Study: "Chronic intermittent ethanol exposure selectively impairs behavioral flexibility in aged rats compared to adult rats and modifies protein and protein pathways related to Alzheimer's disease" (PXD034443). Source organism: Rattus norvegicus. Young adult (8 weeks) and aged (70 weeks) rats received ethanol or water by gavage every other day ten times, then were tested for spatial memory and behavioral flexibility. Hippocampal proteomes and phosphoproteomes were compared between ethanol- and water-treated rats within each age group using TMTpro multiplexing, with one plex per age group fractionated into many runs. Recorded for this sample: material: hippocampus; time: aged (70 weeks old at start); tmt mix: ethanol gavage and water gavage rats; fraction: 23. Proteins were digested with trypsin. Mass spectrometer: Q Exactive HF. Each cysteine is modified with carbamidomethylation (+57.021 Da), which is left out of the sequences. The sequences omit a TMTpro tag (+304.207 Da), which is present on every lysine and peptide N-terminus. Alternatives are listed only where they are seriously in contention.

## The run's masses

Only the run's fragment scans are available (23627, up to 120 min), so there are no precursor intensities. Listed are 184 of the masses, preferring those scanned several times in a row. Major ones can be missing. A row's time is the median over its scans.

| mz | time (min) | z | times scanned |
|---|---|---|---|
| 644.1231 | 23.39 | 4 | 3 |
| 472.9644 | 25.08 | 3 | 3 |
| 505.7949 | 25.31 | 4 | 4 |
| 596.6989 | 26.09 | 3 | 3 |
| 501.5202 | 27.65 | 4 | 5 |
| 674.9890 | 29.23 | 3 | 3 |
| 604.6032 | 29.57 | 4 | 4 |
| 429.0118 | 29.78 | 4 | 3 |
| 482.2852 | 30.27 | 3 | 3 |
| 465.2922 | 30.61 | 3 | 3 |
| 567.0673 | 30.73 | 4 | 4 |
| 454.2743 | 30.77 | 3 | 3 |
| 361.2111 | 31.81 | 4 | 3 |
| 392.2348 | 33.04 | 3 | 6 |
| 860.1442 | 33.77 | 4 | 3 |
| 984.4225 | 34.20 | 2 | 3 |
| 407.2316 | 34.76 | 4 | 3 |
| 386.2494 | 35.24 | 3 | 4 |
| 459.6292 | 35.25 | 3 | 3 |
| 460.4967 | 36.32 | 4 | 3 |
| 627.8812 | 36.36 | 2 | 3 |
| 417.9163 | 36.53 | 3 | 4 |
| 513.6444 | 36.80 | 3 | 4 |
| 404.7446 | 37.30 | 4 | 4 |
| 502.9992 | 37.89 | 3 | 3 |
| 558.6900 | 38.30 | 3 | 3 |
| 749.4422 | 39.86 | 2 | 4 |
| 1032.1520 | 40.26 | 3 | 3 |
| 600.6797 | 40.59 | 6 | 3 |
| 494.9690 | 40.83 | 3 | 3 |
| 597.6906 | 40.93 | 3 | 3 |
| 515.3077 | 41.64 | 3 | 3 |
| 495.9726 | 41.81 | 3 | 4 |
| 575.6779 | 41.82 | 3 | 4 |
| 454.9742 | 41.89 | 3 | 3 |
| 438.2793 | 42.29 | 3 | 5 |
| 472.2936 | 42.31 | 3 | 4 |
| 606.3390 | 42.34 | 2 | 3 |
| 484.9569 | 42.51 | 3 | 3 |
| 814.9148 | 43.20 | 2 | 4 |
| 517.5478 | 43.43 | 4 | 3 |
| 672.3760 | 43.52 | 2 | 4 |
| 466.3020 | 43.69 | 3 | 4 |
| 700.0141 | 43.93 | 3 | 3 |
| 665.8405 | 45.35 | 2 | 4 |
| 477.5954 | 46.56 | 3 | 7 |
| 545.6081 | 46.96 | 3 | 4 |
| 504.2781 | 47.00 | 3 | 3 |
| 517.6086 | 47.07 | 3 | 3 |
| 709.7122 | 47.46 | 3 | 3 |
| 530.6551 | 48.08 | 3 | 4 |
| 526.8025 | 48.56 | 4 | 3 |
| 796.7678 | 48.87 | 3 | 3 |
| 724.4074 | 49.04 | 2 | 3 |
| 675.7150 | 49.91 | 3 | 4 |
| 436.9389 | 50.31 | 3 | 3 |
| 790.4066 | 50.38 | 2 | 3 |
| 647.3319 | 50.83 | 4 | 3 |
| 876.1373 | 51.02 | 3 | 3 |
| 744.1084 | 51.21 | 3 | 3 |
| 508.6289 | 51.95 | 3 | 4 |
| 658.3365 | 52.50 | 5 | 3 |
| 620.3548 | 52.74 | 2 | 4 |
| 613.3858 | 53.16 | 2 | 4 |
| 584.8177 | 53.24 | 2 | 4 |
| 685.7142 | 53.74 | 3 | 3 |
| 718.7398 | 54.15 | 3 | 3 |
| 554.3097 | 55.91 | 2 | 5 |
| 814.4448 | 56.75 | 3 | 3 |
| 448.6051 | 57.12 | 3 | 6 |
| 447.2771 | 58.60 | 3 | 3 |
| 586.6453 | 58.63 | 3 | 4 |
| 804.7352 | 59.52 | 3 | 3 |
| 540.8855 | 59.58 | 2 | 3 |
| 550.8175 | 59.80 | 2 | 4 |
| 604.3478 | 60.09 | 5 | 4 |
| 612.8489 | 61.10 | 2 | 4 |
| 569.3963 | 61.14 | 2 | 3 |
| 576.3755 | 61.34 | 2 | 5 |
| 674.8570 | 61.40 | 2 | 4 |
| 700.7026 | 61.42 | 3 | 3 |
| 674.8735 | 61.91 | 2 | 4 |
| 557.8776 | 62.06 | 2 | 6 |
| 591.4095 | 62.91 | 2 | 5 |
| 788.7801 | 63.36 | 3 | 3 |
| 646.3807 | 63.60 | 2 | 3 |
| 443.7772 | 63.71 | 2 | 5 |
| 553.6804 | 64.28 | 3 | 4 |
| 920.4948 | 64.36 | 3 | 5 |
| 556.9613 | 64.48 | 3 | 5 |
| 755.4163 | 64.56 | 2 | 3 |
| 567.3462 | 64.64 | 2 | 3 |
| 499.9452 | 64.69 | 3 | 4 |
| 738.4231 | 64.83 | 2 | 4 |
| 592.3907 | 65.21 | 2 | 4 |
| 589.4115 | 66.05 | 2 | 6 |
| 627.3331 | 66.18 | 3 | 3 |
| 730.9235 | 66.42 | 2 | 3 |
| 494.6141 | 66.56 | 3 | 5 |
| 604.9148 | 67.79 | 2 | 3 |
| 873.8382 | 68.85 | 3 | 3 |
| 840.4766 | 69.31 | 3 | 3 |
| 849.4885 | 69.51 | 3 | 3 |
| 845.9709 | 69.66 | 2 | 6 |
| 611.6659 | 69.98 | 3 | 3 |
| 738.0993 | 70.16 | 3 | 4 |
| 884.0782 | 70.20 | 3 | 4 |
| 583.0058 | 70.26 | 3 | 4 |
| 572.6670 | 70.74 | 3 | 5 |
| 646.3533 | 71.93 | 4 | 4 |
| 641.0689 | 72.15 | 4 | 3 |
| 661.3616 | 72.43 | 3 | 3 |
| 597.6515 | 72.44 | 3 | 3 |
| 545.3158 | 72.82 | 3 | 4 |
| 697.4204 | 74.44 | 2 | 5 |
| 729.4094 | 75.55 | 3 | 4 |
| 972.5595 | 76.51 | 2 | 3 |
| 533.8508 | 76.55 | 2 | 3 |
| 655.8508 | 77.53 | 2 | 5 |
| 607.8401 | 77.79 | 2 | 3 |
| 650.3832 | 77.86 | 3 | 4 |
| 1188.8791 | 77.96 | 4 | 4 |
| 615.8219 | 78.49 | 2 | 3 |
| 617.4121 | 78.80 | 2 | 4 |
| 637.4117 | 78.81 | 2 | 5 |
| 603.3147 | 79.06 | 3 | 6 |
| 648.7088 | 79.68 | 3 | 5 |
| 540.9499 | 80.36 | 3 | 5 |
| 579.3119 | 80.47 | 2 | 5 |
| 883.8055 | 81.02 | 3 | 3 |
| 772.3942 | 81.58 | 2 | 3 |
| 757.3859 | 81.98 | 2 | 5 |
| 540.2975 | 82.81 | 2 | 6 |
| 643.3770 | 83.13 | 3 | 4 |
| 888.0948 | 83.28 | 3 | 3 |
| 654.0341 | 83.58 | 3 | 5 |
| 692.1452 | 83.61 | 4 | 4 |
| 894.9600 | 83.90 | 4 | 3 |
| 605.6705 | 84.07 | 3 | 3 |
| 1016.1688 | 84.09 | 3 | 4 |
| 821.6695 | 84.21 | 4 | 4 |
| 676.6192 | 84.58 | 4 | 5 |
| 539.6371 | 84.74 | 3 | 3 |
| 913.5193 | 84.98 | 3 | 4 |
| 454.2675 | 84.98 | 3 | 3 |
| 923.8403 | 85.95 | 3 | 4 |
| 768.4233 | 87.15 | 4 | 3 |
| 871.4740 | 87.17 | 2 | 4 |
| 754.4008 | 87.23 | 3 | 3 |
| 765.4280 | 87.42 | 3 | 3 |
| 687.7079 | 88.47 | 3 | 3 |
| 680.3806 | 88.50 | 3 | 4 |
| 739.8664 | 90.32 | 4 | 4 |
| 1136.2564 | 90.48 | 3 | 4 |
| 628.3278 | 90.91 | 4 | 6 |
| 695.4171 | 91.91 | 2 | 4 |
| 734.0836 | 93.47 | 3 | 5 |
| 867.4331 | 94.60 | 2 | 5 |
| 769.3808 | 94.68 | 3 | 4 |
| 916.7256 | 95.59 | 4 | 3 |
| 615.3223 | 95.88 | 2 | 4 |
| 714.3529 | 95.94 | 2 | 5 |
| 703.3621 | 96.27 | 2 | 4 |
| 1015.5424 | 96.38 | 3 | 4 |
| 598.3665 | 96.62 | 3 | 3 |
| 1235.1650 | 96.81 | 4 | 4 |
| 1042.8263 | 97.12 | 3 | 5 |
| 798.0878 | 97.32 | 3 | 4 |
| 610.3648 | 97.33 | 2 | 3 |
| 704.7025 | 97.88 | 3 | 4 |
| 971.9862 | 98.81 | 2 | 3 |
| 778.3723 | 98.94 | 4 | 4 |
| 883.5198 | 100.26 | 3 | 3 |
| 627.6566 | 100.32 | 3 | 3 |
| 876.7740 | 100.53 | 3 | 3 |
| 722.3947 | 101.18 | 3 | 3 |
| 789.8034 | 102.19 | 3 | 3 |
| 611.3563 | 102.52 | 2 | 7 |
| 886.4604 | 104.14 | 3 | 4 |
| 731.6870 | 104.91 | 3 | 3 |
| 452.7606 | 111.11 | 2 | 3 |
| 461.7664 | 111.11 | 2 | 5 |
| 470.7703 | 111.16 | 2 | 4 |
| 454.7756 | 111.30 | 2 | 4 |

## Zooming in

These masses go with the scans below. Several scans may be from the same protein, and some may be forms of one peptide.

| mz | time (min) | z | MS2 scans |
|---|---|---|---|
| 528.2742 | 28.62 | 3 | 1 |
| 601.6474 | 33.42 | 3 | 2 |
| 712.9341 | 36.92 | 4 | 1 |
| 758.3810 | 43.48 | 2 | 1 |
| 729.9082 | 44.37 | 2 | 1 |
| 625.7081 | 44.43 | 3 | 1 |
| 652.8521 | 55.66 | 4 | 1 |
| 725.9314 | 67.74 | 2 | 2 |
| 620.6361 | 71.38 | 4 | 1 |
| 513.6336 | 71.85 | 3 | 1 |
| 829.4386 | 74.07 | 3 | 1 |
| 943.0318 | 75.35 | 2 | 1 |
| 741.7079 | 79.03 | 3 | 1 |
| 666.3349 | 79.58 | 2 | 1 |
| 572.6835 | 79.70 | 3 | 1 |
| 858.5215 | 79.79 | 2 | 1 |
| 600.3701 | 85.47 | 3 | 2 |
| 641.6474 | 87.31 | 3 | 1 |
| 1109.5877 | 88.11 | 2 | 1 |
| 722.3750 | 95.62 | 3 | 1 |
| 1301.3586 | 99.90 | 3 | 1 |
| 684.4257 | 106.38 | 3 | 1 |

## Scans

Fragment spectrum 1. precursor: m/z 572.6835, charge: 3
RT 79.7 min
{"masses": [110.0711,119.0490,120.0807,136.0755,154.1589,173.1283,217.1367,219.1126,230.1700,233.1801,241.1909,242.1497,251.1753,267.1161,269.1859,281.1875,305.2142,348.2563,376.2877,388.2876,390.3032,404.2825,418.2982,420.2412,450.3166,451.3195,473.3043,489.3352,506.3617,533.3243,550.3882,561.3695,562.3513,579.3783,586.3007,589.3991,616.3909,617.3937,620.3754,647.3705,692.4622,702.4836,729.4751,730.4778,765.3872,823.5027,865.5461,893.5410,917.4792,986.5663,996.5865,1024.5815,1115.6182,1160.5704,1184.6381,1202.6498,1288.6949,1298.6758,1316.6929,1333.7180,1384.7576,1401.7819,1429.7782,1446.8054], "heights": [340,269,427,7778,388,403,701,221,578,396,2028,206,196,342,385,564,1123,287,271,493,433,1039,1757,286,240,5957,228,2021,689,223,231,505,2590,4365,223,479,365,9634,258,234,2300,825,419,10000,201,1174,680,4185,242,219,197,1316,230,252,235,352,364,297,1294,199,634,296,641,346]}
Ion assignments: 451.32 -> y1 +K | 579.38 -> y2 +Q | 692.46 -> y3 +I | 823.50 -> y4 +M | 986.57 -> y5 +Y | 418.30 -> b1 +I | 489.34 -> b2 +A | 617.39 -> b3 +Q | 730.48 -> b4 +L | 893.54 -> b5 +Y | 1024.58 -> b6 +M | 561.37 -> y2-H2O | 562.35 -> y2-NH3 | 390.30 -> a1 | 589.40 -> a3 | 702.48 -> a4 | 865.55 -> a5 | 996.59 -> a6 | 242.15 -> int(QL) | 136.08 -> imm. Y | 305.21 -> tag ion
Peptide: IAQLYMIQK - 99%
From: Phosphatidylinositol transfer protein, membrane-associated 2 (Pitpnm2, A0A8I6AUE0)

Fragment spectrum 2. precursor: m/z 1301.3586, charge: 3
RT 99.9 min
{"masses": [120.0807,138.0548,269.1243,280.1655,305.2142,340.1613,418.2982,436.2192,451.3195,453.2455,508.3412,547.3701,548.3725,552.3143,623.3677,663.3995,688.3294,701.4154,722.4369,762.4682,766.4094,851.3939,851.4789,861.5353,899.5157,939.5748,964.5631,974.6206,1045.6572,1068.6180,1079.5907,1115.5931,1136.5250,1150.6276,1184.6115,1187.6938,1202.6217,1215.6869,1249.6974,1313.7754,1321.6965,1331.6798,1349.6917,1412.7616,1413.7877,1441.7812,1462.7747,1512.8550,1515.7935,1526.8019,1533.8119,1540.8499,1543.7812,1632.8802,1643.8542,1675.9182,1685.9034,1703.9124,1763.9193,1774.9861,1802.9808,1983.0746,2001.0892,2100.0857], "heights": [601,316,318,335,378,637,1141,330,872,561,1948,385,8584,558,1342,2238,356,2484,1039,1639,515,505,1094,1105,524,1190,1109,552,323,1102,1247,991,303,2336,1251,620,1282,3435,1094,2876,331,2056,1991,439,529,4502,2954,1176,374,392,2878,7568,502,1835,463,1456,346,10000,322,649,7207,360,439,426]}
Ion assignments: 451.32 -> y1 +K | 508.34 -> y2 +G | 623.37 -> y3 +D | 722.44 -> y4 +V | 851.48 -> y5 +E | 964.56 -> y6 +I | 1079.59 -> y7 +D | 1150.63 -> y8 +A | 1249.70 -> y9 +V | 1412.76 -> y10 +Y | 1526.80 -> y11 +N | 2100.09 -> y16 | 939.57 -> b3 +SKD | 1068.62 -> b4 +E | 1215.69 -> b5 +F | 1441.78 -> b7 +PE | 1540.85 -> b8 +V | 1703.91 -> b9 +Y | 1802.98 -> b10 +V | 2001.09 -> b12 +PT | 1685.90 -> b9-H2O | 1983.07 -> b12-H2O | 1115.59 -> b14-NH3 2+ | 1187.69 -> a5 | 1413.79 -> a7 | 1512.86 -> a8 | 1675.92 -> a9 | 1774.99 -> a10 | 688.33 -> int(PTVFEN) | 120.08 -> imm. F | 305.21 -> tag ion
Peptide: SKDEFPEVYVPTVFENYVADIEVDGK - 99%
From: Rho-related GTP-binding protein RhoB (Rhob, P62747)

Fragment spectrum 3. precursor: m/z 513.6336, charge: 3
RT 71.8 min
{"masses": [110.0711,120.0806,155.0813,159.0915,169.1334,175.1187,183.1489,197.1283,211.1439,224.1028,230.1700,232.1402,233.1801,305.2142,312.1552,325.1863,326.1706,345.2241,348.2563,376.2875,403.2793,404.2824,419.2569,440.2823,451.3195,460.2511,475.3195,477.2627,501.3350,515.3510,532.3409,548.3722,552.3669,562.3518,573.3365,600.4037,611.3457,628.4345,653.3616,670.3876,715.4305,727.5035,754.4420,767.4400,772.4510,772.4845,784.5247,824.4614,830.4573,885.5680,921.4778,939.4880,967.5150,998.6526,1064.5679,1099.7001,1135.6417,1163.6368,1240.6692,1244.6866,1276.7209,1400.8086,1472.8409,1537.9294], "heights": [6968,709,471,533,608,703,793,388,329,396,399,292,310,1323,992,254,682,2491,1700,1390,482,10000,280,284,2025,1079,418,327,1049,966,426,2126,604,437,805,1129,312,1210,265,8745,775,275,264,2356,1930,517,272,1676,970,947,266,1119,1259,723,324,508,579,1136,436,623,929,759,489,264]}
Ion assignments: 175.12 -> y1 +R | 232.14 -> y2 +G | 345.22 -> y3 +I | 460.25 -> y4 +D | 573.34 -> y5 +I | 670.39 -> y6 +P | 767.44 -> y7 +P | 824.46 -> y8 +G | 939.49 -> y9 +D | 404.28 -> b1 +V | 501.34 -> b2 +P | 600.40 -> b3 +V | 715.43 -> b4 +D | 772.45 -> b5 +G | 653.36 -> y6-NH3 | 921.48 -> y9-H2O | 754.44 -> b5-H2O | 376.29 -> a1 | 155.08 -> int(GP) | 169.13 -> int(PV-CO) | 183.15 -> int(PI-CO) | 197.13 -> int(PV) | 211.14 -> int(PI) | 312.16 -> int(PVD) | 326.17 -> int(PID) | 305.21 -> tag ion
Peptide: VPVDGPPIDIGR - 99%
From: Cation-independent mannose-6-phosphate receptor (Igf2r, G3V824)

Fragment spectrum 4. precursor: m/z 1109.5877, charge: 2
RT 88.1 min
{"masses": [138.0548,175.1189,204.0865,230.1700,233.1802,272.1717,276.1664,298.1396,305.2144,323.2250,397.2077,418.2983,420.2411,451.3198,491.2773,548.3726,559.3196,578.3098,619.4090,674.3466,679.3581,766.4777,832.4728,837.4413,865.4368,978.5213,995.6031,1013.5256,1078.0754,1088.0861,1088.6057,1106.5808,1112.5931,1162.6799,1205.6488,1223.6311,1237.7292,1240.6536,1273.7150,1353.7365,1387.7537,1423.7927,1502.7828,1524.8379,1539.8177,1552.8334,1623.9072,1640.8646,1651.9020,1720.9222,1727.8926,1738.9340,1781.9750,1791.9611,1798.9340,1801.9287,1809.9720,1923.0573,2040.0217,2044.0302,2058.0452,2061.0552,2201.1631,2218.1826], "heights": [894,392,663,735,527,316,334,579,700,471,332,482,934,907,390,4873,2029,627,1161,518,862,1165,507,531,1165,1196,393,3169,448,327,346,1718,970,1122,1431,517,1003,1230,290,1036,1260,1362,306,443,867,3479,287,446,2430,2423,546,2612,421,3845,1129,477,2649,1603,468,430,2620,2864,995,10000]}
Ion assignments: 175.12 -> y1 +R | 272.17 -> y2 +P | 559.32 -> y5 +TVS | 674.35 -> y6 +D | 1013.53 -> y9 +PLE | 1112.59 -> y10 +V | 1240.65 -> y11 +Q | 1353.74 -> y12 +I | 1539.82 -> y13 +W | 1640.86 -> y14 +T | 1727.89 -> y15 +S | 1798.93 -> y16 +A | 420.24 -> b1 +D | 491.28 -> b2 +A | 578.31 -> b3 +S | 679.36 -> b4 +T | 865.44 -> b5 +W | 978.52 -> b6 +I | 1106.58 -> b7 +Q | 1205.65 -> b8 +V | 1223.63 -> y11-NH3 | 837.44 -> a5 | 305.21 -> tag ion
Peptide: DASTWIQVPLEDTVSPR - 99%
From: Interleukin-6 receptor subunit beta (Il6st, P40190)

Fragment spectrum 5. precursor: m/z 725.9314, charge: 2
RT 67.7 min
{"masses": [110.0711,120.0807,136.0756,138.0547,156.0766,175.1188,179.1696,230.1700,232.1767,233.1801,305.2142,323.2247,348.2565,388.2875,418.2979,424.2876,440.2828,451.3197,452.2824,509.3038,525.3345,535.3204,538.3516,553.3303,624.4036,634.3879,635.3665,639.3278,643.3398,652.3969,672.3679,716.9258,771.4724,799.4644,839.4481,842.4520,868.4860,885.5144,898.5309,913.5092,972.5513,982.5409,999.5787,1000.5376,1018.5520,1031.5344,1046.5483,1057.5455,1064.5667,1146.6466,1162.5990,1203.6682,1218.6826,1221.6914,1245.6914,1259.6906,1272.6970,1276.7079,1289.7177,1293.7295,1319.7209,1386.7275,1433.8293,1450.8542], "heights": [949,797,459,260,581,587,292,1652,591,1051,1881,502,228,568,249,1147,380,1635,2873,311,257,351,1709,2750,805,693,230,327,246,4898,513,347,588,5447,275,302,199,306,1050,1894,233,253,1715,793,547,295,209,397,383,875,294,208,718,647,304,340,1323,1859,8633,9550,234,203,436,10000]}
Ion assignments: 451.32 -> y1 +K | 538.35 -> y2 +S | 898.53 -> y5 +VFN | 999.58 -> y6 +T | 452.28 -> b1 +F | 553.33 -> b2 +T | 652.40 -> b3 +V | 799.46 -> b4 +F | 913.51 -> b5 +N | 1000.54 -> b6 +S | 635.37 -> y3-NH3 | 535.32 -> b2-H2O | 634.39 -> b3-H2O | 424.29 -> a1 | 525.33 -> a2 | 624.40 -> a3 | 771.47 -> a4 | 885.51 -> a5 | 972.55 -> a6 | 716.93 -> parent-H2O 2+ | 1450.85 -> parent | 120.08 -> imm. F | 305.21 -> tag ion
Peptide: FTVFNSK - 99%
From: Embigin (Emb, O88775)

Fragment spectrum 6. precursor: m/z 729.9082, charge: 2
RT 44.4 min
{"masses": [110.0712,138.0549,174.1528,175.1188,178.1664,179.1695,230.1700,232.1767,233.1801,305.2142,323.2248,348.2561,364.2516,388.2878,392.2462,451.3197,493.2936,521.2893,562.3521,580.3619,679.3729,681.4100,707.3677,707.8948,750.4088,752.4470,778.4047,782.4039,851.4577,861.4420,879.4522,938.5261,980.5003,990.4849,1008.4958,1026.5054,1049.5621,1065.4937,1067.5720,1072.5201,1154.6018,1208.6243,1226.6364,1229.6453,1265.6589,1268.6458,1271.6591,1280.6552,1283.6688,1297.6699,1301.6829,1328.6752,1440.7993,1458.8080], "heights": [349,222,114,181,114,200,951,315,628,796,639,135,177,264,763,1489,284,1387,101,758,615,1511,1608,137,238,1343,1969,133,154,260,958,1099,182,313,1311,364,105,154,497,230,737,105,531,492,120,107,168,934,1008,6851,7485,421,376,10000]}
Ion assignments: 451.32 -> y1 +K | 580.36 -> y2 +E | 681.41 -> y3 +T | 752.45 -> y4 +A | 938.53 -> y5 +W | 1067.57 -> y6 +E | 392.25 -> b1 +S | 521.29 -> b2 +E | 707.37 -> b3 +W | 778.40 -> b4 +A | 879.45 -> b5 +T | 1008.50 -> b6 +E | 562.35 -> y2-H2O | 1049.56 -> y6-H2O | 861.44 -> b5-H2O | 990.48 -> b6-H2O | 364.25 -> a1 | 493.29 -> a2 | 679.37 -> a3 | 750.41 -> a4 | 851.46 -> a5 | 980.50 -> a6 | 1458.81 -> parent | 305.21 -> tag ion
Peptide: SEWATEK - 99%
From: Interleukin-6 receptor subunit beta (Il6st, P40190)

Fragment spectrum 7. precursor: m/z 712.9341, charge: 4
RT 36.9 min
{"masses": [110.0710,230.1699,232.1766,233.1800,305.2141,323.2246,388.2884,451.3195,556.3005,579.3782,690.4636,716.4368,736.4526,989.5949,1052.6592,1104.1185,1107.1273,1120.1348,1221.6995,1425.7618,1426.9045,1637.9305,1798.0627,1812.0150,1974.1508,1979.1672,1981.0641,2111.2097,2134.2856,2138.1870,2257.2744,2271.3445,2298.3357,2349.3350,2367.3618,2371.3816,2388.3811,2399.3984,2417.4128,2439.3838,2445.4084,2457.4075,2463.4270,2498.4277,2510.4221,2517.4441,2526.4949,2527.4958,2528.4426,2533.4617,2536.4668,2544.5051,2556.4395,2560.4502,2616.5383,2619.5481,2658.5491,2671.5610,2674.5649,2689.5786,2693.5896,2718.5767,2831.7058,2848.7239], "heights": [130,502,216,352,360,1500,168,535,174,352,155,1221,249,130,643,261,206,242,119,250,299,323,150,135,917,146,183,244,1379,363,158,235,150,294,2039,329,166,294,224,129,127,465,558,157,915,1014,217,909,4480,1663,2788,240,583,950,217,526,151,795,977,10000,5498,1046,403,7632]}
Ion assignments: no ion series assigned
Peptide: no peptide assigned

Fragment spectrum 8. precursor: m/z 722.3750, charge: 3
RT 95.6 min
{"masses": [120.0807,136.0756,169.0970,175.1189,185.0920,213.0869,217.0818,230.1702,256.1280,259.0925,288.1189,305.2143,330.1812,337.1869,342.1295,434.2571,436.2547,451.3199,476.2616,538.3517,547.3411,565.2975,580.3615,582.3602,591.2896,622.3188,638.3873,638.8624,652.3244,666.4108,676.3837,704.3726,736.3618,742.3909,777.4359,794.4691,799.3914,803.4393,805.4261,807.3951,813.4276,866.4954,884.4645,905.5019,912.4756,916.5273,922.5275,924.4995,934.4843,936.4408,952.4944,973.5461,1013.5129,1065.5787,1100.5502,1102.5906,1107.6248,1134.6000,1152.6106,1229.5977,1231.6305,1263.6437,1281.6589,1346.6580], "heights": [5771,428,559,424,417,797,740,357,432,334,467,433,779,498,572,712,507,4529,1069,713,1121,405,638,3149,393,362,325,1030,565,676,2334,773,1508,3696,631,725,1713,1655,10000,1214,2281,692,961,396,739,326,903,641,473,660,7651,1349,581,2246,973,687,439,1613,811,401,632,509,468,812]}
Ion assignments: 451.32 -> y1 +K | 582.36 -> y2 +M | 742.39 -> y3 +C | 813.43 -> y4 +A | 884.46 -> y5 +A | 1013.51 -> y6 +E | 434.26 -> b1 +E | 547.34 -> b2 +I | 676.38 -> b3 +E | 805.43 -> b4 +E | 952.49 -> b5 +F | 1065.58 -> b6 +L | 1152.61 -> b7 +S | 1281.66 -> b8 +E | 736.36 -> y10-H2O 2+ | 934.48 -> b5-H2O | 1134.60 -> b7-H2O | 1263.64 -> b8-H2O | 777.44 -> a4 | 924.50 -> a5 | 217.08 -> int(SE) | 259.09 -> int(EE) | 288.12 -> int(SEA) | 120.08 -> imm. F | 305.21 -> tag ion
Peptide: EIEEFLSEAACMK - 99%
From: Tyrosine-protein kinase Mer (Mertk, P57097)
Probable co-eluting peptide: MEGNAEESTLFCFAVR, charge 3, m/z 722.35; its peaks: 175.12 -> y1 | 565.30 -> b2 | 622.32 -> b3 | 652.32 -> y5 | 799.39 -> y6 | 807.40 -> b5 | 912.48 -> y7 | 936.44 -> b6 | 1100.55 -> y9 | 1229.60 -> y10

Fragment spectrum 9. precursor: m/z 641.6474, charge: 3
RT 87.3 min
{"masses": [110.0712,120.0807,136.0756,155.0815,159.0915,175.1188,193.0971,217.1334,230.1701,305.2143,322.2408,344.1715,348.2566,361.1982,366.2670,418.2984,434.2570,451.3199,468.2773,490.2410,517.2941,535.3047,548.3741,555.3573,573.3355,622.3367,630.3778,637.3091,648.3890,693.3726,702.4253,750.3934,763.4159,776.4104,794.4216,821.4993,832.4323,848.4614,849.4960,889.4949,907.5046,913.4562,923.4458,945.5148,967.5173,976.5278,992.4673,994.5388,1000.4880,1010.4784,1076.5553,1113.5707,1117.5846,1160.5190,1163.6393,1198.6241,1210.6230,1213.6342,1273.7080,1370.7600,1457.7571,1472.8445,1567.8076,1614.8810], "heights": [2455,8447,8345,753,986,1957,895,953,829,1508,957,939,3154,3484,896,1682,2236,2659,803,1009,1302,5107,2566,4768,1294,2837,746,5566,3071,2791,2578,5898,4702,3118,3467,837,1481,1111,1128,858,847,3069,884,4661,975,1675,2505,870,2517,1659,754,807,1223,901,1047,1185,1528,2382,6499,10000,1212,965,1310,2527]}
Ion assignments: 175.12 -> y1 +R | 361.20 -> y2 +W | 490.24 -> y3 +E | 637.31 -> y4 +F | 750.39 -> y5 +L | 913.46 -> y6 +Y | 1000.49 -> y7 +S | 1160.52 -> y8 +C | 434.26 -> b1 +E | 535.30 -> b2 +T | 648.39 -> b3 +L | 763.42 -> b4 +D | 923.45 -> b5 +C | 1010.48 -> b6 +S | 344.17 -> y2-NH3 | 517.29 -> b2-H2O | 630.38 -> b3-H2O | 992.47 -> b6-H2O | 120.08 -> imm. F | 136.08 -> imm. Y | 159.09 -> imm. W | 305.21 -> tag ion
Peptide: ETLDCSYLFEWR - 99%
From: Cation-independent mannose-6-phosphate receptor (Igf2r, G3V824)

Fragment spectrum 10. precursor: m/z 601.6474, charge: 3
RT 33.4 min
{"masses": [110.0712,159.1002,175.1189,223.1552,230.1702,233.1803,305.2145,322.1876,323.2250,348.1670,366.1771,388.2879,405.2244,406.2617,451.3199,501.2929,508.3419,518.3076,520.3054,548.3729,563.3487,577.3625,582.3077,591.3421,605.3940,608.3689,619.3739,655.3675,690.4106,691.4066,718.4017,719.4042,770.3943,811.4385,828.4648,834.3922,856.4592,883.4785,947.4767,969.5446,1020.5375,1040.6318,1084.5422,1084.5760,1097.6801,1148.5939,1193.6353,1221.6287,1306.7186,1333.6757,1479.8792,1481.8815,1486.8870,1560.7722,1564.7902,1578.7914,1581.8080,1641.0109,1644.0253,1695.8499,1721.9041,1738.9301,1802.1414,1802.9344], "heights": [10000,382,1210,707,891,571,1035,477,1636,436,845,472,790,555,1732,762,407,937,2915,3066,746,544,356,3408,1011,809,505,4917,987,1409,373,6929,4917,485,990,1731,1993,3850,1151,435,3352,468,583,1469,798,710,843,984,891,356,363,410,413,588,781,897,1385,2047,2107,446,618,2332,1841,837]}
Ion assignments: 175.12 -> y1 +R | 322.19 -> y2 +F | 582.31 -> y4 +IM(+15.99) | 834.39 -> y6 +DH | 947.48 -> y7 +L | 1084.54 -> y8 +H | 406.26 -> b1 +T | 520.31 -> b2 +N | 591.34 -> b3 +A | 719.40 -> b4 +Q | 856.46 -> b5 +H | 969.54 -> b6 +L | 1084.58 -> b7 +D | 1221.63 -> b8 +H | 405.22 -> y3-CH4SO | 518.31 -> y4-CH4SO | 655.37 -> y5-CH4SO | 770.39 -> y6-CH4SO | 883.48 -> y7-CH4SO | 1020.54 -> y8-CH4SO | 1148.59 -> y9-CH4SO | 1333.68 -> y11-CH4SO | 563.35 -> a3 | 691.41 -> a4 | 828.46 -> a5 | 1193.64 -> a8 | 1802.93 -> parent | 366.18 -> int(HLD) | 110.07 -> imm. H | 305.21 -> tag ion
Peptide: TNAQHLDHIM(+15.99)FR - 99%
From: Phosphoacetylglucosamine mutase (Pgm3, A6I1U8)

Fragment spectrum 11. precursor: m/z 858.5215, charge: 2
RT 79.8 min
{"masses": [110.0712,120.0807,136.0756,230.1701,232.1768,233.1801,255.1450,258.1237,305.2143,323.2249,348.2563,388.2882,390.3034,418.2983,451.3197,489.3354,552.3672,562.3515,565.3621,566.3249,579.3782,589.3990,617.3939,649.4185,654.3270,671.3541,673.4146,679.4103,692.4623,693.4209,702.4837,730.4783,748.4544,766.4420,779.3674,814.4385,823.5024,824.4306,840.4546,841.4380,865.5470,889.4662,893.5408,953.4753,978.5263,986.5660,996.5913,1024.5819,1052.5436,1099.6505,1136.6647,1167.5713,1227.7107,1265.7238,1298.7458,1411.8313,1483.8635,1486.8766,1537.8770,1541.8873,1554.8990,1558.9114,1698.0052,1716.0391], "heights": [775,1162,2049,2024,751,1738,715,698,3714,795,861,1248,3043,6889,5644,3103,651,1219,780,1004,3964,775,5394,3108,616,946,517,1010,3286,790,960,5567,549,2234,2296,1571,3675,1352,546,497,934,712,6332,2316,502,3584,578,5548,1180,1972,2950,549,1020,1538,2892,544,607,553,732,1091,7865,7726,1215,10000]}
Same neutral mass as scan 1, at another charge and at about the same time. Shared peaks include scan 1's b4, b5, b6, y1, y2, y3, y4 and y5.
Ion assignments: 451.32 -> y1 +K | 579.38 -> y2 +Q | 692.46 -> y3 +I | 823.50 -> y4 +M | 986.57 -> y5 +Y | 1099.65 -> y6 +L | 1227.71 -> y7 +Q | 1298.75 -> y8 +A | 418.30 -> b1 +I | 489.34 -> b2 +A | 617.39 -> b3 +Q | 730.48 -> b4 +L | 893.54 -> b5 +Y | 1024.58 -> b6 +M | 1265.72 -> b8 +IQ | 562.35 -> y2-NH3 | 390.30 -> a1 | 589.40 -> a3 | 702.48 -> a4 | 865.55 -> a5 | 996.59 -> a6 | 1716.04 -> parent | 136.08 -> imm. Y | 305.21 -> tag ion
Peptide: IAQLYMIQK - 99%
From: Phosphatidylinositol transfer protein, membrane-associated 2 (Pitpnm2, A0A8I6AUE0)

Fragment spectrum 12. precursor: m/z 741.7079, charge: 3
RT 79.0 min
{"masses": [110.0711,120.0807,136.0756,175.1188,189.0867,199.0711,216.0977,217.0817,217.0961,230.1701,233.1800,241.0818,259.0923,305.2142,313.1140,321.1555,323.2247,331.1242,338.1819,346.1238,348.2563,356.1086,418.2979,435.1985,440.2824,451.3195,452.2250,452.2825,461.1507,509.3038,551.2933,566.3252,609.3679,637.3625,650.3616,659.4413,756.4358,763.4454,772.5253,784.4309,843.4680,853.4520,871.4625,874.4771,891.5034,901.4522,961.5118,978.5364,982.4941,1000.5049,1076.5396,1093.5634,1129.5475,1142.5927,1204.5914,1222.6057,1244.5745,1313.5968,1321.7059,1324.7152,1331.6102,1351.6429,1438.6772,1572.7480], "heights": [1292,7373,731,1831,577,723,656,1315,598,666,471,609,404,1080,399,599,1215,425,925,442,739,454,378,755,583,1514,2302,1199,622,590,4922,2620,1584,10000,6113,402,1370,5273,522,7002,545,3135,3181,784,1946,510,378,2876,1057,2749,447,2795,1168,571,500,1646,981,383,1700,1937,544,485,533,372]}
Ion assignments: 175.12 -> y1 +R | 338.18 -> y2 +Y | 452.23 -> y3 +N | 551.29 -> y4 +V | 650.36 -> y5 +V | 763.45 -> y6 +L | 891.50 -> y7 +Q | 978.54 -> y8 +S | 1093.56 -> y9 +D | 1222.61 -> y10 +E | 1351.64 -> y11 +E | 1438.68 -> y12 +S | 452.28 -> b1 +F | 509.30 -> b2 +G | 566.33 -> b3 +G | 637.36 -> b4 +A | 784.43 -> b5 +F | 871.46 -> b6 +S | 1000.50 -> b7 +E | 1129.55 -> b8 +E | 1244.57 -> b9 +D | 1331.61 -> b10 +S | 1572.75 -> b12 +QL | 321.16 -> y2-NH3 | 435.20 -> y3-NH3 | 874.48 -> y7-NH3 | 961.51 -> y8-NH3 | 1076.54 -> y9-NH3 | 1204.59 -> y10-H2O | 853.45 -> b6-H2O | 982.49 -> b7-H2O | 1313.60 -> b10-H2O | 609.37 -> a4 | 756.44 -> a5 | 843.47 -> a6 | 189.09 -> int(SE-CO) | 199.07 -> int(SE-H2O) | 216.10 -> int(SQ) | 217.08 -> int(SE) | 241.08 -> int(EE-H2O) | 259.09 -> int(EE) | 313.11 -> int(DSQ-H2O) | 331.12 -> int(DSQ) | 346.12 -> int(SEE) | 461.15 -> int(SEED) | 120.08 -> imm. F | 136.08 -> imm. Y | 305.21 -> tag ion
Peptide: FGGAFSEEDSQLVVNYR at M+1 - 99%
From: Tyrosine-protein kinase Mer (Mertk, P57097)

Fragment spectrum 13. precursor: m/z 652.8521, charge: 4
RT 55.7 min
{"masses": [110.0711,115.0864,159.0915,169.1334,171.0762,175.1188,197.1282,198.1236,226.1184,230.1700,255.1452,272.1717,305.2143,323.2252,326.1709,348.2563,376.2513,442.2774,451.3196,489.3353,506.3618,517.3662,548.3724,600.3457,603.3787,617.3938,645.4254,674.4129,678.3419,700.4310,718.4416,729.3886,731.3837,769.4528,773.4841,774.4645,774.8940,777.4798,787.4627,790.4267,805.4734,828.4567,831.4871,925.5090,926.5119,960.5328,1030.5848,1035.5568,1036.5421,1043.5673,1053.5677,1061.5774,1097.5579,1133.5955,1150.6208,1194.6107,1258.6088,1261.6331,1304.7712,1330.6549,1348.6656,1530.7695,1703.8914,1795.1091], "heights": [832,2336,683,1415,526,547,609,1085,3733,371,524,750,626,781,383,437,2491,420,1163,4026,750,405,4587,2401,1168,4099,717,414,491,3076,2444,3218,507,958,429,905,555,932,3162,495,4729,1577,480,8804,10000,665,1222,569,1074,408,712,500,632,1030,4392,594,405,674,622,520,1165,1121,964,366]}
Ion assignments: 451.32 -> y1 +K | 548.37 -> y2 +P | 773.48 -> y4 +PQ | 1261.63 -> b9 | 1348.67 -> b10 +S | 731.38 -> b11 2+ +L | 774.89 -> b12 2+ +S | 1330.65 -> b10-H2O | 1530.77 -> b12-H2O | 159.09 -> imm. W | 305.21 -> tag ion
Peptide: RSEVDSPGESLSWTPQPK - 90%
From: KIAA1671 homolog (Kiaa1671, A0A0G2JZ88)
Probable co-eluting peptide: ALQTSPQPVEGTGLPR, charge 3, m/z 652.37; its peaks: 175.12 -> y1 | 272.17 -> y2 | 442.28 -> y4 | 489.34 -> b2 | 600.35 -> y6 | 617.39 -> b3 | 718.44 -> b4 | 729.39 -> y7 | 805.47 -> b5 | 828.46 -> y8 | 925.51 -> y9 | 1030.58 -> b7 | 1053.57 -> y10 | 1150.62 -> y11

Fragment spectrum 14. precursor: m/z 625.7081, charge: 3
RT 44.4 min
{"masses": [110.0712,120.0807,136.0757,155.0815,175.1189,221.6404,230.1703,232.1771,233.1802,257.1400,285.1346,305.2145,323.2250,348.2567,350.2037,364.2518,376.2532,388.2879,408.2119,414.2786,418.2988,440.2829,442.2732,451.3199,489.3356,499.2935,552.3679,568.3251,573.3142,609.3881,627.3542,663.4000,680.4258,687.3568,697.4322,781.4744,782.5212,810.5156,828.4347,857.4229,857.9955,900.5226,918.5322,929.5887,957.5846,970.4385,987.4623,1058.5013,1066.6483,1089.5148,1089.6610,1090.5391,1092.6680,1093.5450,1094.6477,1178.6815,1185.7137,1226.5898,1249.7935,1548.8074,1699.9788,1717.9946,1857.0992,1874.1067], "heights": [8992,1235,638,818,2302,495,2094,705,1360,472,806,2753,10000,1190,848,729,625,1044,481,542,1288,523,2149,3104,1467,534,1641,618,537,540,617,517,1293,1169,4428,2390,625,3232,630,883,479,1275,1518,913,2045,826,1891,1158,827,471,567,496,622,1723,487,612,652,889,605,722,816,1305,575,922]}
Ion assignments: 451.32 -> y1 +K | 552.37 -> y2 +T | 680.43 -> y3 +Q | 781.47 -> y4 +T | 918.53 -> y5 +H | 1178.68 -> y7 +LF | 418.30 -> b1 +L | 489.34 -> b2 +A | 697.43 -> b4 +HA | 810.52 -> b5 +L | 957.58 -> b6 +F | 1094.65 -> b7 +H | 663.40 -> y3-NH3 | 900.52 -> y5-H2O | 782.52 -> a5 | 929.59 -> a6 | 1066.65 -> a7 | 257.14 -> int(FH-CO) | 285.13 -> int(FH) | 110.07 -> imm. H | 120.08 -> imm. F | 305.21 -> tag ion
Peptide: LAHALFHTQTK - 99%
From: Rab3 GTPase-activating protein non-catalytic subunit (Rab3gap2, Q5U1Z0)

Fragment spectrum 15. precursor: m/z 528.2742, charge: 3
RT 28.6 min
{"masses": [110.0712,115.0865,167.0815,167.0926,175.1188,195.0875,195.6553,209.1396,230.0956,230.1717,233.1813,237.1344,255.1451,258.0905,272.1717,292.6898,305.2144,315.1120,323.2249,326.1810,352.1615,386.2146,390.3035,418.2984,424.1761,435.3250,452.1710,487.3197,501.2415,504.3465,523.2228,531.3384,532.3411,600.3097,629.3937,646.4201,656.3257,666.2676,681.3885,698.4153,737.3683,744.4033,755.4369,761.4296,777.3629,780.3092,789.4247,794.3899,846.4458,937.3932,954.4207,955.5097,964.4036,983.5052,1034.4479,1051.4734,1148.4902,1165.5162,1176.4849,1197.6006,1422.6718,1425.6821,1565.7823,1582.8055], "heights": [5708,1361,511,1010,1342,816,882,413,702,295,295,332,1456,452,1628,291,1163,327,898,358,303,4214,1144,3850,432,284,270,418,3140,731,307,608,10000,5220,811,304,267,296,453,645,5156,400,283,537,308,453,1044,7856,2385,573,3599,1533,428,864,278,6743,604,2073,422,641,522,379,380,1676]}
Ion assignments: 175.12 -> y1 +R | 272.17 -> y2 +P | 386.21 -> y3 +N | 501.24 -> y4 +D | 600.31 -> y5 +V | 737.37 -> y6 +H | 794.39 -> y7 +G | 954.42 -> y8 +C | 1051.47 -> y9 +P | 1165.52 -> y10 +N | 418.30 -> b1 +I | 532.34 -> b2 +N | 629.39 -> b3 +P | 789.42 -> b4 +C | 846.45 -> b5 +G | 983.51 -> b6 +H | 1197.60 -> b8 +VD | 656.33 -> b9 2+ +N | 255.15 -> y2-NH3 | 777.36 -> y7-NH3 | 937.39 -> y8-NH3 | 1034.45 -> y9-NH3 | 1148.49 -> y10-NH3 | 390.30 -> a1 | 504.35 -> a2 | 761.43 -> a4 | 955.51 -> a6 | 1582.81 -> parent | 167.09 -> int(GH-CO) | 195.09 -> int(GH) | 209.14 -> int(HV-CO) | 230.10 -> int(PC-CO) | 237.13 -> int(HV) | 258.09 -> int(PC) | 315.11 -> int(PCG) | 352.16 -> int(HVD) | 452.17 -> int(PCGH) | 666.27 -> int(PCGHVD) | 110.07 -> imm. H | 305.21 -> tag ion
Peptide: INPCGHVDNPR - 99%
From: Cation-independent mannose-6-phosphate receptor (Igf2r, G3V824)

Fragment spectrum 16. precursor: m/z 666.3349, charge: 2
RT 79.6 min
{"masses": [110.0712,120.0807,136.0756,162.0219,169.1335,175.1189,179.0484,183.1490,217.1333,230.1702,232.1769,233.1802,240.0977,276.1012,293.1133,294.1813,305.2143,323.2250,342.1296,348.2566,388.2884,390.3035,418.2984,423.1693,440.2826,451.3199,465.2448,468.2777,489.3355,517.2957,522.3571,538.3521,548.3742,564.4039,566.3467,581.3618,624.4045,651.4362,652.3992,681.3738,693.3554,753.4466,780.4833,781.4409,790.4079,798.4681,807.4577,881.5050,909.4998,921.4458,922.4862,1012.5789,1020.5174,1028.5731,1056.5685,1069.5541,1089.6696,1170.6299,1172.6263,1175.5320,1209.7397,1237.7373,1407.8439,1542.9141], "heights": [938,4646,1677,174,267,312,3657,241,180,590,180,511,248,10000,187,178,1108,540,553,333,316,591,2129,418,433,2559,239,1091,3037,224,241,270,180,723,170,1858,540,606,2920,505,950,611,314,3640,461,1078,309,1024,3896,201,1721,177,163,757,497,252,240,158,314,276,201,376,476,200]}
Ion assignments: 179.05 -> y1 +C | 276.10 -> y2 +P | 423.17 -> y3 +F | 418.30 -> b1 +L | 489.34 -> b2 +A | 652.40 -> b3 +Y | 781.44 -> b4 +E | 909.50 -> b5 +Q | 1056.57 -> b6 +F | 390.30 -> a1 | 624.40 -> a3 | 753.45 -> a4 | 881.51 -> a5 | 1028.57 -> a6 | 293.11 -> int(YE) | 120.08 -> imm. F | 136.08 -> imm. Y | 305.21 -> tag ion
Peptide: LAYEQFPC - 99%
From: Rab3 GTPase-activating protein non-catalytic subunit (Rab3gap2, Q5U1Z0)

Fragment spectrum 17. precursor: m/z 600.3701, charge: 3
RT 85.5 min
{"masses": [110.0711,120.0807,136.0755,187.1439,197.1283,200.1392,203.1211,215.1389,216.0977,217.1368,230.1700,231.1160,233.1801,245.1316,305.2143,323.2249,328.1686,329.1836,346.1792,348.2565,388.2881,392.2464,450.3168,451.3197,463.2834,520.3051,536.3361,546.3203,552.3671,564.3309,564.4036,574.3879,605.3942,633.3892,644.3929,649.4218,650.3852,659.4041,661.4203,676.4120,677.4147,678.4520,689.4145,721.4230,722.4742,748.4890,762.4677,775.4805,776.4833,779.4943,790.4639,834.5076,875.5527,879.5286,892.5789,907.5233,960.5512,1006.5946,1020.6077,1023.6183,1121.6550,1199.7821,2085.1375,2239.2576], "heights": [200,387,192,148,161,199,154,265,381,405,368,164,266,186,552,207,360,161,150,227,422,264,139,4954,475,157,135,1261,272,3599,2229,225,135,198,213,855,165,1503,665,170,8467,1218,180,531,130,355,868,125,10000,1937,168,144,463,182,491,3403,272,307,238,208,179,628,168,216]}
Ion assignments: 451.32 -> y1 +K | 564.40 -> y2 +L | 678.45 -> y3 +N | 779.49 -> y4 +T | 892.58 -> y5 +L | 1023.62 -> y6 +M | 392.25 -> b1 +S | 463.28 -> b2 +A | 564.33 -> b3 +T | 677.41 -> b4 +I | 776.48 -> b5 +V | 907.52 -> b6 +M | 1020.61 -> b7 +L | 1121.66 -> b8 +T | 661.42 -> y3-NH3 | 762.47 -> y4-NH3 | 875.55 -> y5-NH3 | 1006.59 -> y6-NH3 | 546.32 -> b3-H2O | 659.40 -> b4-H2O | 536.34 -> a3 | 649.42 -> a4 | 748.49 -> a5 | 879.53 -> a6 | 187.14 -> int(TI-CO) | 197.13 -> int(TI-H2O) | 203.12 -> int(VM-CO) | 215.14 -> int(TI) | 216.10 -> int(TN) | 217.14 -> int(ML-CO) | 231.12 -> int(VM) | 245.13 -> int(ML) | 328.17 -> int(MLT-H2O) | 329.18 -> int(LTN) | 346.18 -> int(MLT) | 305.21 -> tag ion
Peptide: SATIVMLTNLK - 99%
From: Receptor-type tyrosine-protein phosphatase epsilon (Ptpre, B2GV87)

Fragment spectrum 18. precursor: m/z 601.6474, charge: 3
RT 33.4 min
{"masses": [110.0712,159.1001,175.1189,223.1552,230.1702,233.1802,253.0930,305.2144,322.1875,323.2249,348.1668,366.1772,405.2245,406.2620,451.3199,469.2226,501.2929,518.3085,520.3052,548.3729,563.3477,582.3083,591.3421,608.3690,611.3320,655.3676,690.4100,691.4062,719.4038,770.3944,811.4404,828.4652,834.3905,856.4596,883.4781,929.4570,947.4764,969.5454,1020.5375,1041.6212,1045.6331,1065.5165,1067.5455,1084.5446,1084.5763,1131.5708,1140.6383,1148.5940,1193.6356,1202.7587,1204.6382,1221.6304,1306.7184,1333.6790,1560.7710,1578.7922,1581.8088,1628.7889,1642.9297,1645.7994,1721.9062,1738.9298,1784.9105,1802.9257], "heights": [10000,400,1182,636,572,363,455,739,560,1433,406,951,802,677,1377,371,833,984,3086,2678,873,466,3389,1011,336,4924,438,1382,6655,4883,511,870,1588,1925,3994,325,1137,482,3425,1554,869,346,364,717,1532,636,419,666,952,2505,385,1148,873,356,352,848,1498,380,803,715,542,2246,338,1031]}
The same precursor as scan 10 and at about the same time. Shared peaks include scan 10's b7, b8, y1, y2, y4, y6, y7 and y8.
Ion assignments: 175.12 -> y1 +R | 322.19 -> y2 +F | 469.22 -> y3 +M(+15.99) | 582.31 -> y4 +I | 834.39 -> y6 +DH | 947.48 -> y7 +L | 1084.54 -> y8 +H | 406.26 -> b1 +T | 520.31 -> b2 +N | 591.34 -> b3 +A | 719.40 -> b4 +Q | 856.46 -> b5 +H | 969.55 -> b6 +L | 1084.58 -> b7 +D | 1221.63 -> b8 +H | 405.22 -> y3-CH4SO | 518.31 -> y4-CH4SO | 655.37 -> y5-CH4SO | 770.39 -> y6-CH4SO | 883.48 -> y7-CH4SO | 1020.54 -> y8-CH4SO | 1148.59 -> y9-CH4SO | 1333.68 -> y11-CH4SO | 1067.55 -> b7-NH3 | 563.35 -> a3 | 691.41 -> a4 | 828.47 -> a5 | 1193.64 -> a8 | 1802.93 -> parent | 253.09 -> int(DH) | 366.18 -> int(HLD) | 110.07 -> imm. H | 305.21 -> tag ion
Peptide: TNAQHLDHIM(+15.99)FR - 99%
From: Phosphoacetylglucosamine mutase (Pgm3, A6I1U8)

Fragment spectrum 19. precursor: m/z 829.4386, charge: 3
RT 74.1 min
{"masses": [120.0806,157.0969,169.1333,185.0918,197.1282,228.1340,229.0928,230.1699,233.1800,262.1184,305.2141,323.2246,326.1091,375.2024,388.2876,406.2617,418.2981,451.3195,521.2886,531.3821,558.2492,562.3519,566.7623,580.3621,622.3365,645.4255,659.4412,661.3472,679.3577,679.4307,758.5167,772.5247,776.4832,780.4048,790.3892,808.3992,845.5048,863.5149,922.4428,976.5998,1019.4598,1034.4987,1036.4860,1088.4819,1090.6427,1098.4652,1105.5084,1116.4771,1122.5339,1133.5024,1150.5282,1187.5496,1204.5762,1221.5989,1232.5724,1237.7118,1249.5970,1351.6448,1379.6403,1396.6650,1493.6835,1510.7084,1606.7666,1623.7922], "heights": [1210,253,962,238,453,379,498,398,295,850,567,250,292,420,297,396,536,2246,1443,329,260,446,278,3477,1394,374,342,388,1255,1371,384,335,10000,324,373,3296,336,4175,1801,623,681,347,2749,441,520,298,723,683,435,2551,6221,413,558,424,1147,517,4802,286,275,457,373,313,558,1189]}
Ion assignments: 451.32 -> y1 +K | 580.36 -> y2 +E | 679.43 -> y3 +V | 776.48 -> y4 +P | 863.51 -> y5 +S | 976.60 -> y6 +L | 1090.64 -> y7 +N | 1237.71 -> y8 +F | 406.26 -> b1 +T | 521.29 -> b2 +D | 622.34 -> b3 +T | 679.36 -> b4 +G | 808.40 -> b5 +E | 922.44 -> b6 +N | 1036.49 -> b7 +N | 1150.53 -> b8 +N | 1249.60 -> b9 +V | 1396.67 -> b10 +F | 1510.71 -> b11 +N | 1623.79 -> b12 +L | 562.35 -> y2-H2O | 845.50 -> y5-H2O | 661.35 -> b4-H2O | 790.39 -> b5-H2O | 1019.46 -> b7-NH3 | 1133.50 -> b8-NH3 | 1232.57 -> b9-NH3 | 1379.64 -> b10-NH3 | 1493.68 -> b11-NH3 | 1606.77 -> b12-NH3 | 780.40 -> a5 | 1122.53 -> a8 | 1221.60 -> a9 | 157.10 -> int(SP-CO) | 169.13 -> int(PV-CO) | 185.09 -> int(SP) | 197.13 -> int(PV) | 228.13 -> int(NL) | 229.09 -> int(NN) | 262.12 -> int(FN) | 375.20 -> int(FNL) | 120.08 -> imm. F | 305.21 -> tag ion
Peptide: TDTGENNNVFNLSPVEK - 99%
From: Phosphatidylinositol transfer protein, membrane-associated 2 (Pitpnm2, A0A8I6AUE0)

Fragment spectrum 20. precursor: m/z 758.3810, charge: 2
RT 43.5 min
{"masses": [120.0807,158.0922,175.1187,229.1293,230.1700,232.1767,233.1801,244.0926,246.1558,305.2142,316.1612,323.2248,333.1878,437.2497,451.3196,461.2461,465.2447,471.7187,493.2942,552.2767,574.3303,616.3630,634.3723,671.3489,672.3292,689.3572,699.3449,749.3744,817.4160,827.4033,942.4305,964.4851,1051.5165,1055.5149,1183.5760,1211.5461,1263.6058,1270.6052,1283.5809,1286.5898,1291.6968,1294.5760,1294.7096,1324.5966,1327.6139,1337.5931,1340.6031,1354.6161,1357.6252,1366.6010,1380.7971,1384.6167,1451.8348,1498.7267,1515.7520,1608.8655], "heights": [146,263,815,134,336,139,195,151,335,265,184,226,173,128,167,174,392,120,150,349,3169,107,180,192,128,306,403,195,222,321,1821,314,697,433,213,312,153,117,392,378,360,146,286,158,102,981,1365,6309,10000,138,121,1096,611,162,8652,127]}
Ion assignments: 175.12 -> y1 +R | 246.16 -> y2 +A | 333.19 -> y3 +S | 461.25 -> y4 +Q | 574.33 -> y5 +L | 689.36 -> y6 +D | 817.42 -> y7 +Q | 964.49 -> y8 +F | 1051.52 -> y9 +S | 465.24 -> b1 +C | 552.28 -> b2 +S | 699.34 -> b3 +F | 827.40 -> b4 +Q | 942.43 -> b5 +D | 1055.51 -> b6 +L | 1183.58 -> b7 +Q | 1270.61 -> b8 +S | 158.09 -> y1-NH3 | 229.13 -> y2-NH3 | 316.16 -> y3-NH3 | 672.33 -> y6-NH3 | 437.25 -> a1 | 671.35 -> a3 | 749.37 -> parent-H2O 2+ | 1515.75 -> parent | 120.08 -> imm. F | 305.21 -> tag ion
Peptide: CSFQDLQSAR - 99%
From: Rab3 GTPase-activating protein non-catalytic subunit (Rab3gap2, Q5U1Z0)

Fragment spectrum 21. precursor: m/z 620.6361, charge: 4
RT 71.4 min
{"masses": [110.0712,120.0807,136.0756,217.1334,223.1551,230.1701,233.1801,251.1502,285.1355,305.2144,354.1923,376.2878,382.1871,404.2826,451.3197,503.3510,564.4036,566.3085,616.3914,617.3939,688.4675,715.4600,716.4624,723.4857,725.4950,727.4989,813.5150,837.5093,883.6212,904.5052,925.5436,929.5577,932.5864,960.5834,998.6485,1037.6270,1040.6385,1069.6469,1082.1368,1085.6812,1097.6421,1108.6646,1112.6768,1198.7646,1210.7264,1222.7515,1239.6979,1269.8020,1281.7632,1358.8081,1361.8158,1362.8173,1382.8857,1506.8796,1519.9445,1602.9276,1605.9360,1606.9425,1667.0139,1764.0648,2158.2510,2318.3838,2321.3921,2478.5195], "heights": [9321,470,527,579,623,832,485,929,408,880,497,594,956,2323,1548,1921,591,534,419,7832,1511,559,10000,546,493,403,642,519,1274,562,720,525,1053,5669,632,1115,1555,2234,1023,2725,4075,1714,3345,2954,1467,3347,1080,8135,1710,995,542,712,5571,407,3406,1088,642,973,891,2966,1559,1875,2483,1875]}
Ion assignments: 451.32 -> y1 +K | 883.62 -> y2 +K | 998.65 -> y3 +D | 1085.68 -> y4 +S | 1198.76 -> y5 +L | 1269.80 -> y6 +A | 1382.89 -> y7 +L | 1519.94 -> y8 +H | 1667.01 -> y9 +F | 1764.06 -> y10 +P | 404.28 -> b1 +V | 503.35 -> b2 +V | 617.39 -> b3 +N | 716.46 -> b4 +V | 813.52 -> b5 +P | 960.58 -> b6 +F | 1097.64 -> b7 +H | 1210.73 -> b8 +L | 1281.76 -> b9 +A | 376.29 -> a1 | 688.47 -> a4 | 932.59 -> a6 | 1069.65 -> a7 | 223.16 -> int(HL-CO) | 251.15 -> int(HL) | 285.14 -> int(FH) | 382.19 -> int(PFH) | 566.31 -> int(PFHLA) | 110.07 -> imm. H | 120.08 -> imm. F | 305.21 -> tag ion
Peptide: VVNVPFHLALSDKK - 99%
From: a variant or close relative of Rab3 GTPase-activating protein non-catalytic subunit (Rab3gap2, Q5U1Z0)

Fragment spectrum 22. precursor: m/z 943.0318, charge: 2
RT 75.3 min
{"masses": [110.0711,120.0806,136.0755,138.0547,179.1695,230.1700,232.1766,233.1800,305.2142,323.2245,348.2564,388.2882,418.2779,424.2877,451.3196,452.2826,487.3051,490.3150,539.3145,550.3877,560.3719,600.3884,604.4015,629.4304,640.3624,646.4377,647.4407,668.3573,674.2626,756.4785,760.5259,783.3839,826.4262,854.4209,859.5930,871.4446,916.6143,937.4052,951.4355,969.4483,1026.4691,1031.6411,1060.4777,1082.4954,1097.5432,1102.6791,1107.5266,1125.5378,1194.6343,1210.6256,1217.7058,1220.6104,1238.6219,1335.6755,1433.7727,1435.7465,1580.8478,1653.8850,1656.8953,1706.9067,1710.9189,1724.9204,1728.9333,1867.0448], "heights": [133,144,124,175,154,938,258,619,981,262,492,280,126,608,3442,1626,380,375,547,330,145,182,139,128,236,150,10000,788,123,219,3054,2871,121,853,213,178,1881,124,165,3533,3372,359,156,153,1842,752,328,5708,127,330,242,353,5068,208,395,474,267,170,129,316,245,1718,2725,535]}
Ion assignments: 451.32 -> y1 +K | 550.39 -> y2 +V | 647.44 -> y3 +P | 760.53 -> y4 +L | 859.59 -> y5 +V | 916.61 -> y6 +G | 1031.64 -> y7 +D | 1102.68 -> y8 +A | 1217.71 -> y9 +D | 1433.77 -> y11 +SE | 452.28 -> b1 +F | 539.31 -> b2 +S | 668.36 -> b3 +E | 783.38 -> b4 +D | 854.42 -> b5 +A | 969.45 -> b6 +D | 1026.47 -> b7 +G | 1125.54 -> b8 +V | 1238.62 -> b9 +L | 1335.68 -> b10 +P | 629.43 -> y3-H2O | 951.44 -> b6-H2O | 1107.53 -> b8-H2O | 1220.61 -> b9-H2O | 424.29 -> a1 | 640.36 -> a3 | 826.43 -> a5 | 1097.54 -> a8 | 1210.63 -> a9 | 120.08 -> imm. F | 305.21 -> tag ion
Peptide: FSEDADGVLPVK - 99%
From: Rab3 GTPase-activating protein non-catalytic subunit (Rab3gap2, Q5U1Z0)

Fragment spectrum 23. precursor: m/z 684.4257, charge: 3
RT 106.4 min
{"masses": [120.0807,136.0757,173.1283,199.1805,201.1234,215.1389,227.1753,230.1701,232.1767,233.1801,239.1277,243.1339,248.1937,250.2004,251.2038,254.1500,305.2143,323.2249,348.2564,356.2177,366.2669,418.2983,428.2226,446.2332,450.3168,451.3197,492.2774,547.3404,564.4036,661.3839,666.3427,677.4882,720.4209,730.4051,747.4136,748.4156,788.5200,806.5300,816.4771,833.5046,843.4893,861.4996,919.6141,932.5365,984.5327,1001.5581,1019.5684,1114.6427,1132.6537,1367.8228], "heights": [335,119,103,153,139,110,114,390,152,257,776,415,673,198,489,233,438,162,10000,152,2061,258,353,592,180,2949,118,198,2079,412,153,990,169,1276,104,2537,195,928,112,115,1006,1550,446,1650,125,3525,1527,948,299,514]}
Ion assignments: 451.32 -> y1 +K | 564.40 -> y2 +L | 677.49 -> y3 +L | 806.53 -> y4 +E | 919.61 -> y5 +L | 418.30 -> b1 +I | 547.34 -> b2 +E | 661.38 -> b3 +N | 748.42 -> b4 +S | 861.50 -> b5 +L | 932.54 -> b6 +A | 1019.57 -> b7 +S | 1132.65 -> b8 +L | 788.52 -> y4-H2O | 730.41 -> b4-H2O | 843.49 -> b5-H2O | 1001.56 -> b7-H2O | 1114.64 -> b8-H2O | 720.42 -> a4 | 833.50 -> a5 | 173.13 -> int(SL-CO) | 199.18 -> int(LL-CO) | 201.12 -> int(SL) | 215.14 -> int(LE-CO) | 227.18 -> int(LL) | 243.13 -> int(LE) | 356.22 -> int(LLE) | 305.21 -> tag ion
Peptide: IENSLASLLELLK - 99%
From: N-alpha-acetyltransferase 25, NatB auxiliary subunit (Naa25, Q6QI44)

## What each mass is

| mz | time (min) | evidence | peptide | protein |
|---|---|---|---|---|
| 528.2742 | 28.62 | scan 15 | INPCGHVDNPR | Igf2r |
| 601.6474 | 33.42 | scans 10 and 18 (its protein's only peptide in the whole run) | TNAQHLDHIM(+15.99)FR | Pgm3 (rests on one peptide) |
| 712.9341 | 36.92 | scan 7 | no label | - |
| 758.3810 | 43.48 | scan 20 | CSFQDLQSAR | Rab3gap2 |
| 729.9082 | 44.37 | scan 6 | SEWATEK | Il6st |
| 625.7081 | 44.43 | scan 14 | LAHALFHTQTK | Rab3gap2 |
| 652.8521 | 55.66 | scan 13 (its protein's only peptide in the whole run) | RSEVDSPGESLSWTPQPK | KIAA1671 homolog (A0A0G2JZ88) (rests on one peptide) |
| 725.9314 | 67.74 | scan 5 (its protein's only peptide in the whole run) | FTVFNSK | Emb (rests on one peptide) |
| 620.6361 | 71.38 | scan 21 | VVNVPFHLALSDKK | a variant or close relative of Rab3gap2 |
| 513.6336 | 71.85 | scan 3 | VPVDGPPIDIGR | Igf2r |
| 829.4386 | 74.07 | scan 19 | TDTGENNNVFNLSPVEK | Pitpnm2 |
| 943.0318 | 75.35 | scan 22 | FSEDADGVLPVK | Rab3gap2 |
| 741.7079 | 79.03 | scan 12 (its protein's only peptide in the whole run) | FGGAFSEEDSQLVVNYR at M+1 | Mertk (rests on one peptide) |
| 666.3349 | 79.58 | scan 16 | LAYEQFPC | Rab3gap2 |
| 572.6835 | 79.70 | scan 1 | IAQLYMIQK | Pitpnm2 |
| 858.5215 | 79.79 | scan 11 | IAQLYMIQK | Pitpnm2 |
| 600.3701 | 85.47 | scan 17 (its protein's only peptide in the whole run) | SATIVMLTNLK | Ptpre (rests on one peptide) |
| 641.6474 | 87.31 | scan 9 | ETLDCSYLFEWR | Igf2r |
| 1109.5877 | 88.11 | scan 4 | DASTWIQVPLEDTVSPR | Il6st |
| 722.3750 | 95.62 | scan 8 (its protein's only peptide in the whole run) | EIEEFLSEAACMK | Mertk (rests on one peptide) |
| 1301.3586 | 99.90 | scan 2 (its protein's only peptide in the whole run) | SKDEFPEVYVPTVFENYVADIEVDGK | Rhob (rests on one peptide) |
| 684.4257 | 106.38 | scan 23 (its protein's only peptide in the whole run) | IENSLASLLELLK | Naa25 (rests on one peptide) |

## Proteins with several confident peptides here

- Scans 1, 11 and 19: 2 peptides of Phosphatidylinositol transfer protein, membrane-associated 2 (Pitpnm2, A0A8I6AUE0). These scans cover residues 19-27 and 117-133 of its 1385 residues.
- Scans 3, 9 and 15: 3 peptides of Cation-independent mannose-6-phosphate receptor (Igf2r, G3V824). These scans cover residues 61-71, 1336-1347 and 1706-1717 of its 2481 residues.
- Scans 4 and 6: 2 peptides of Interleukin-6 receptor subunit beta (Il6st, P40190). These scans cover residues 162-168 and 264-280 of its 918 residues.
- Scans 8 and 12: 2 peptides of Tyrosine-protein kinase Mer (Mertk, P57097). These scans cover residues 529-545 and 625-637 of its 994 residues.
- Scans 14, 16, 20, 21 and 22: 5 peptides of Rab3 GTPase-activating protein non-catalytic subunit (Rab3gap2, Q5U1Z0) or of its close relatives.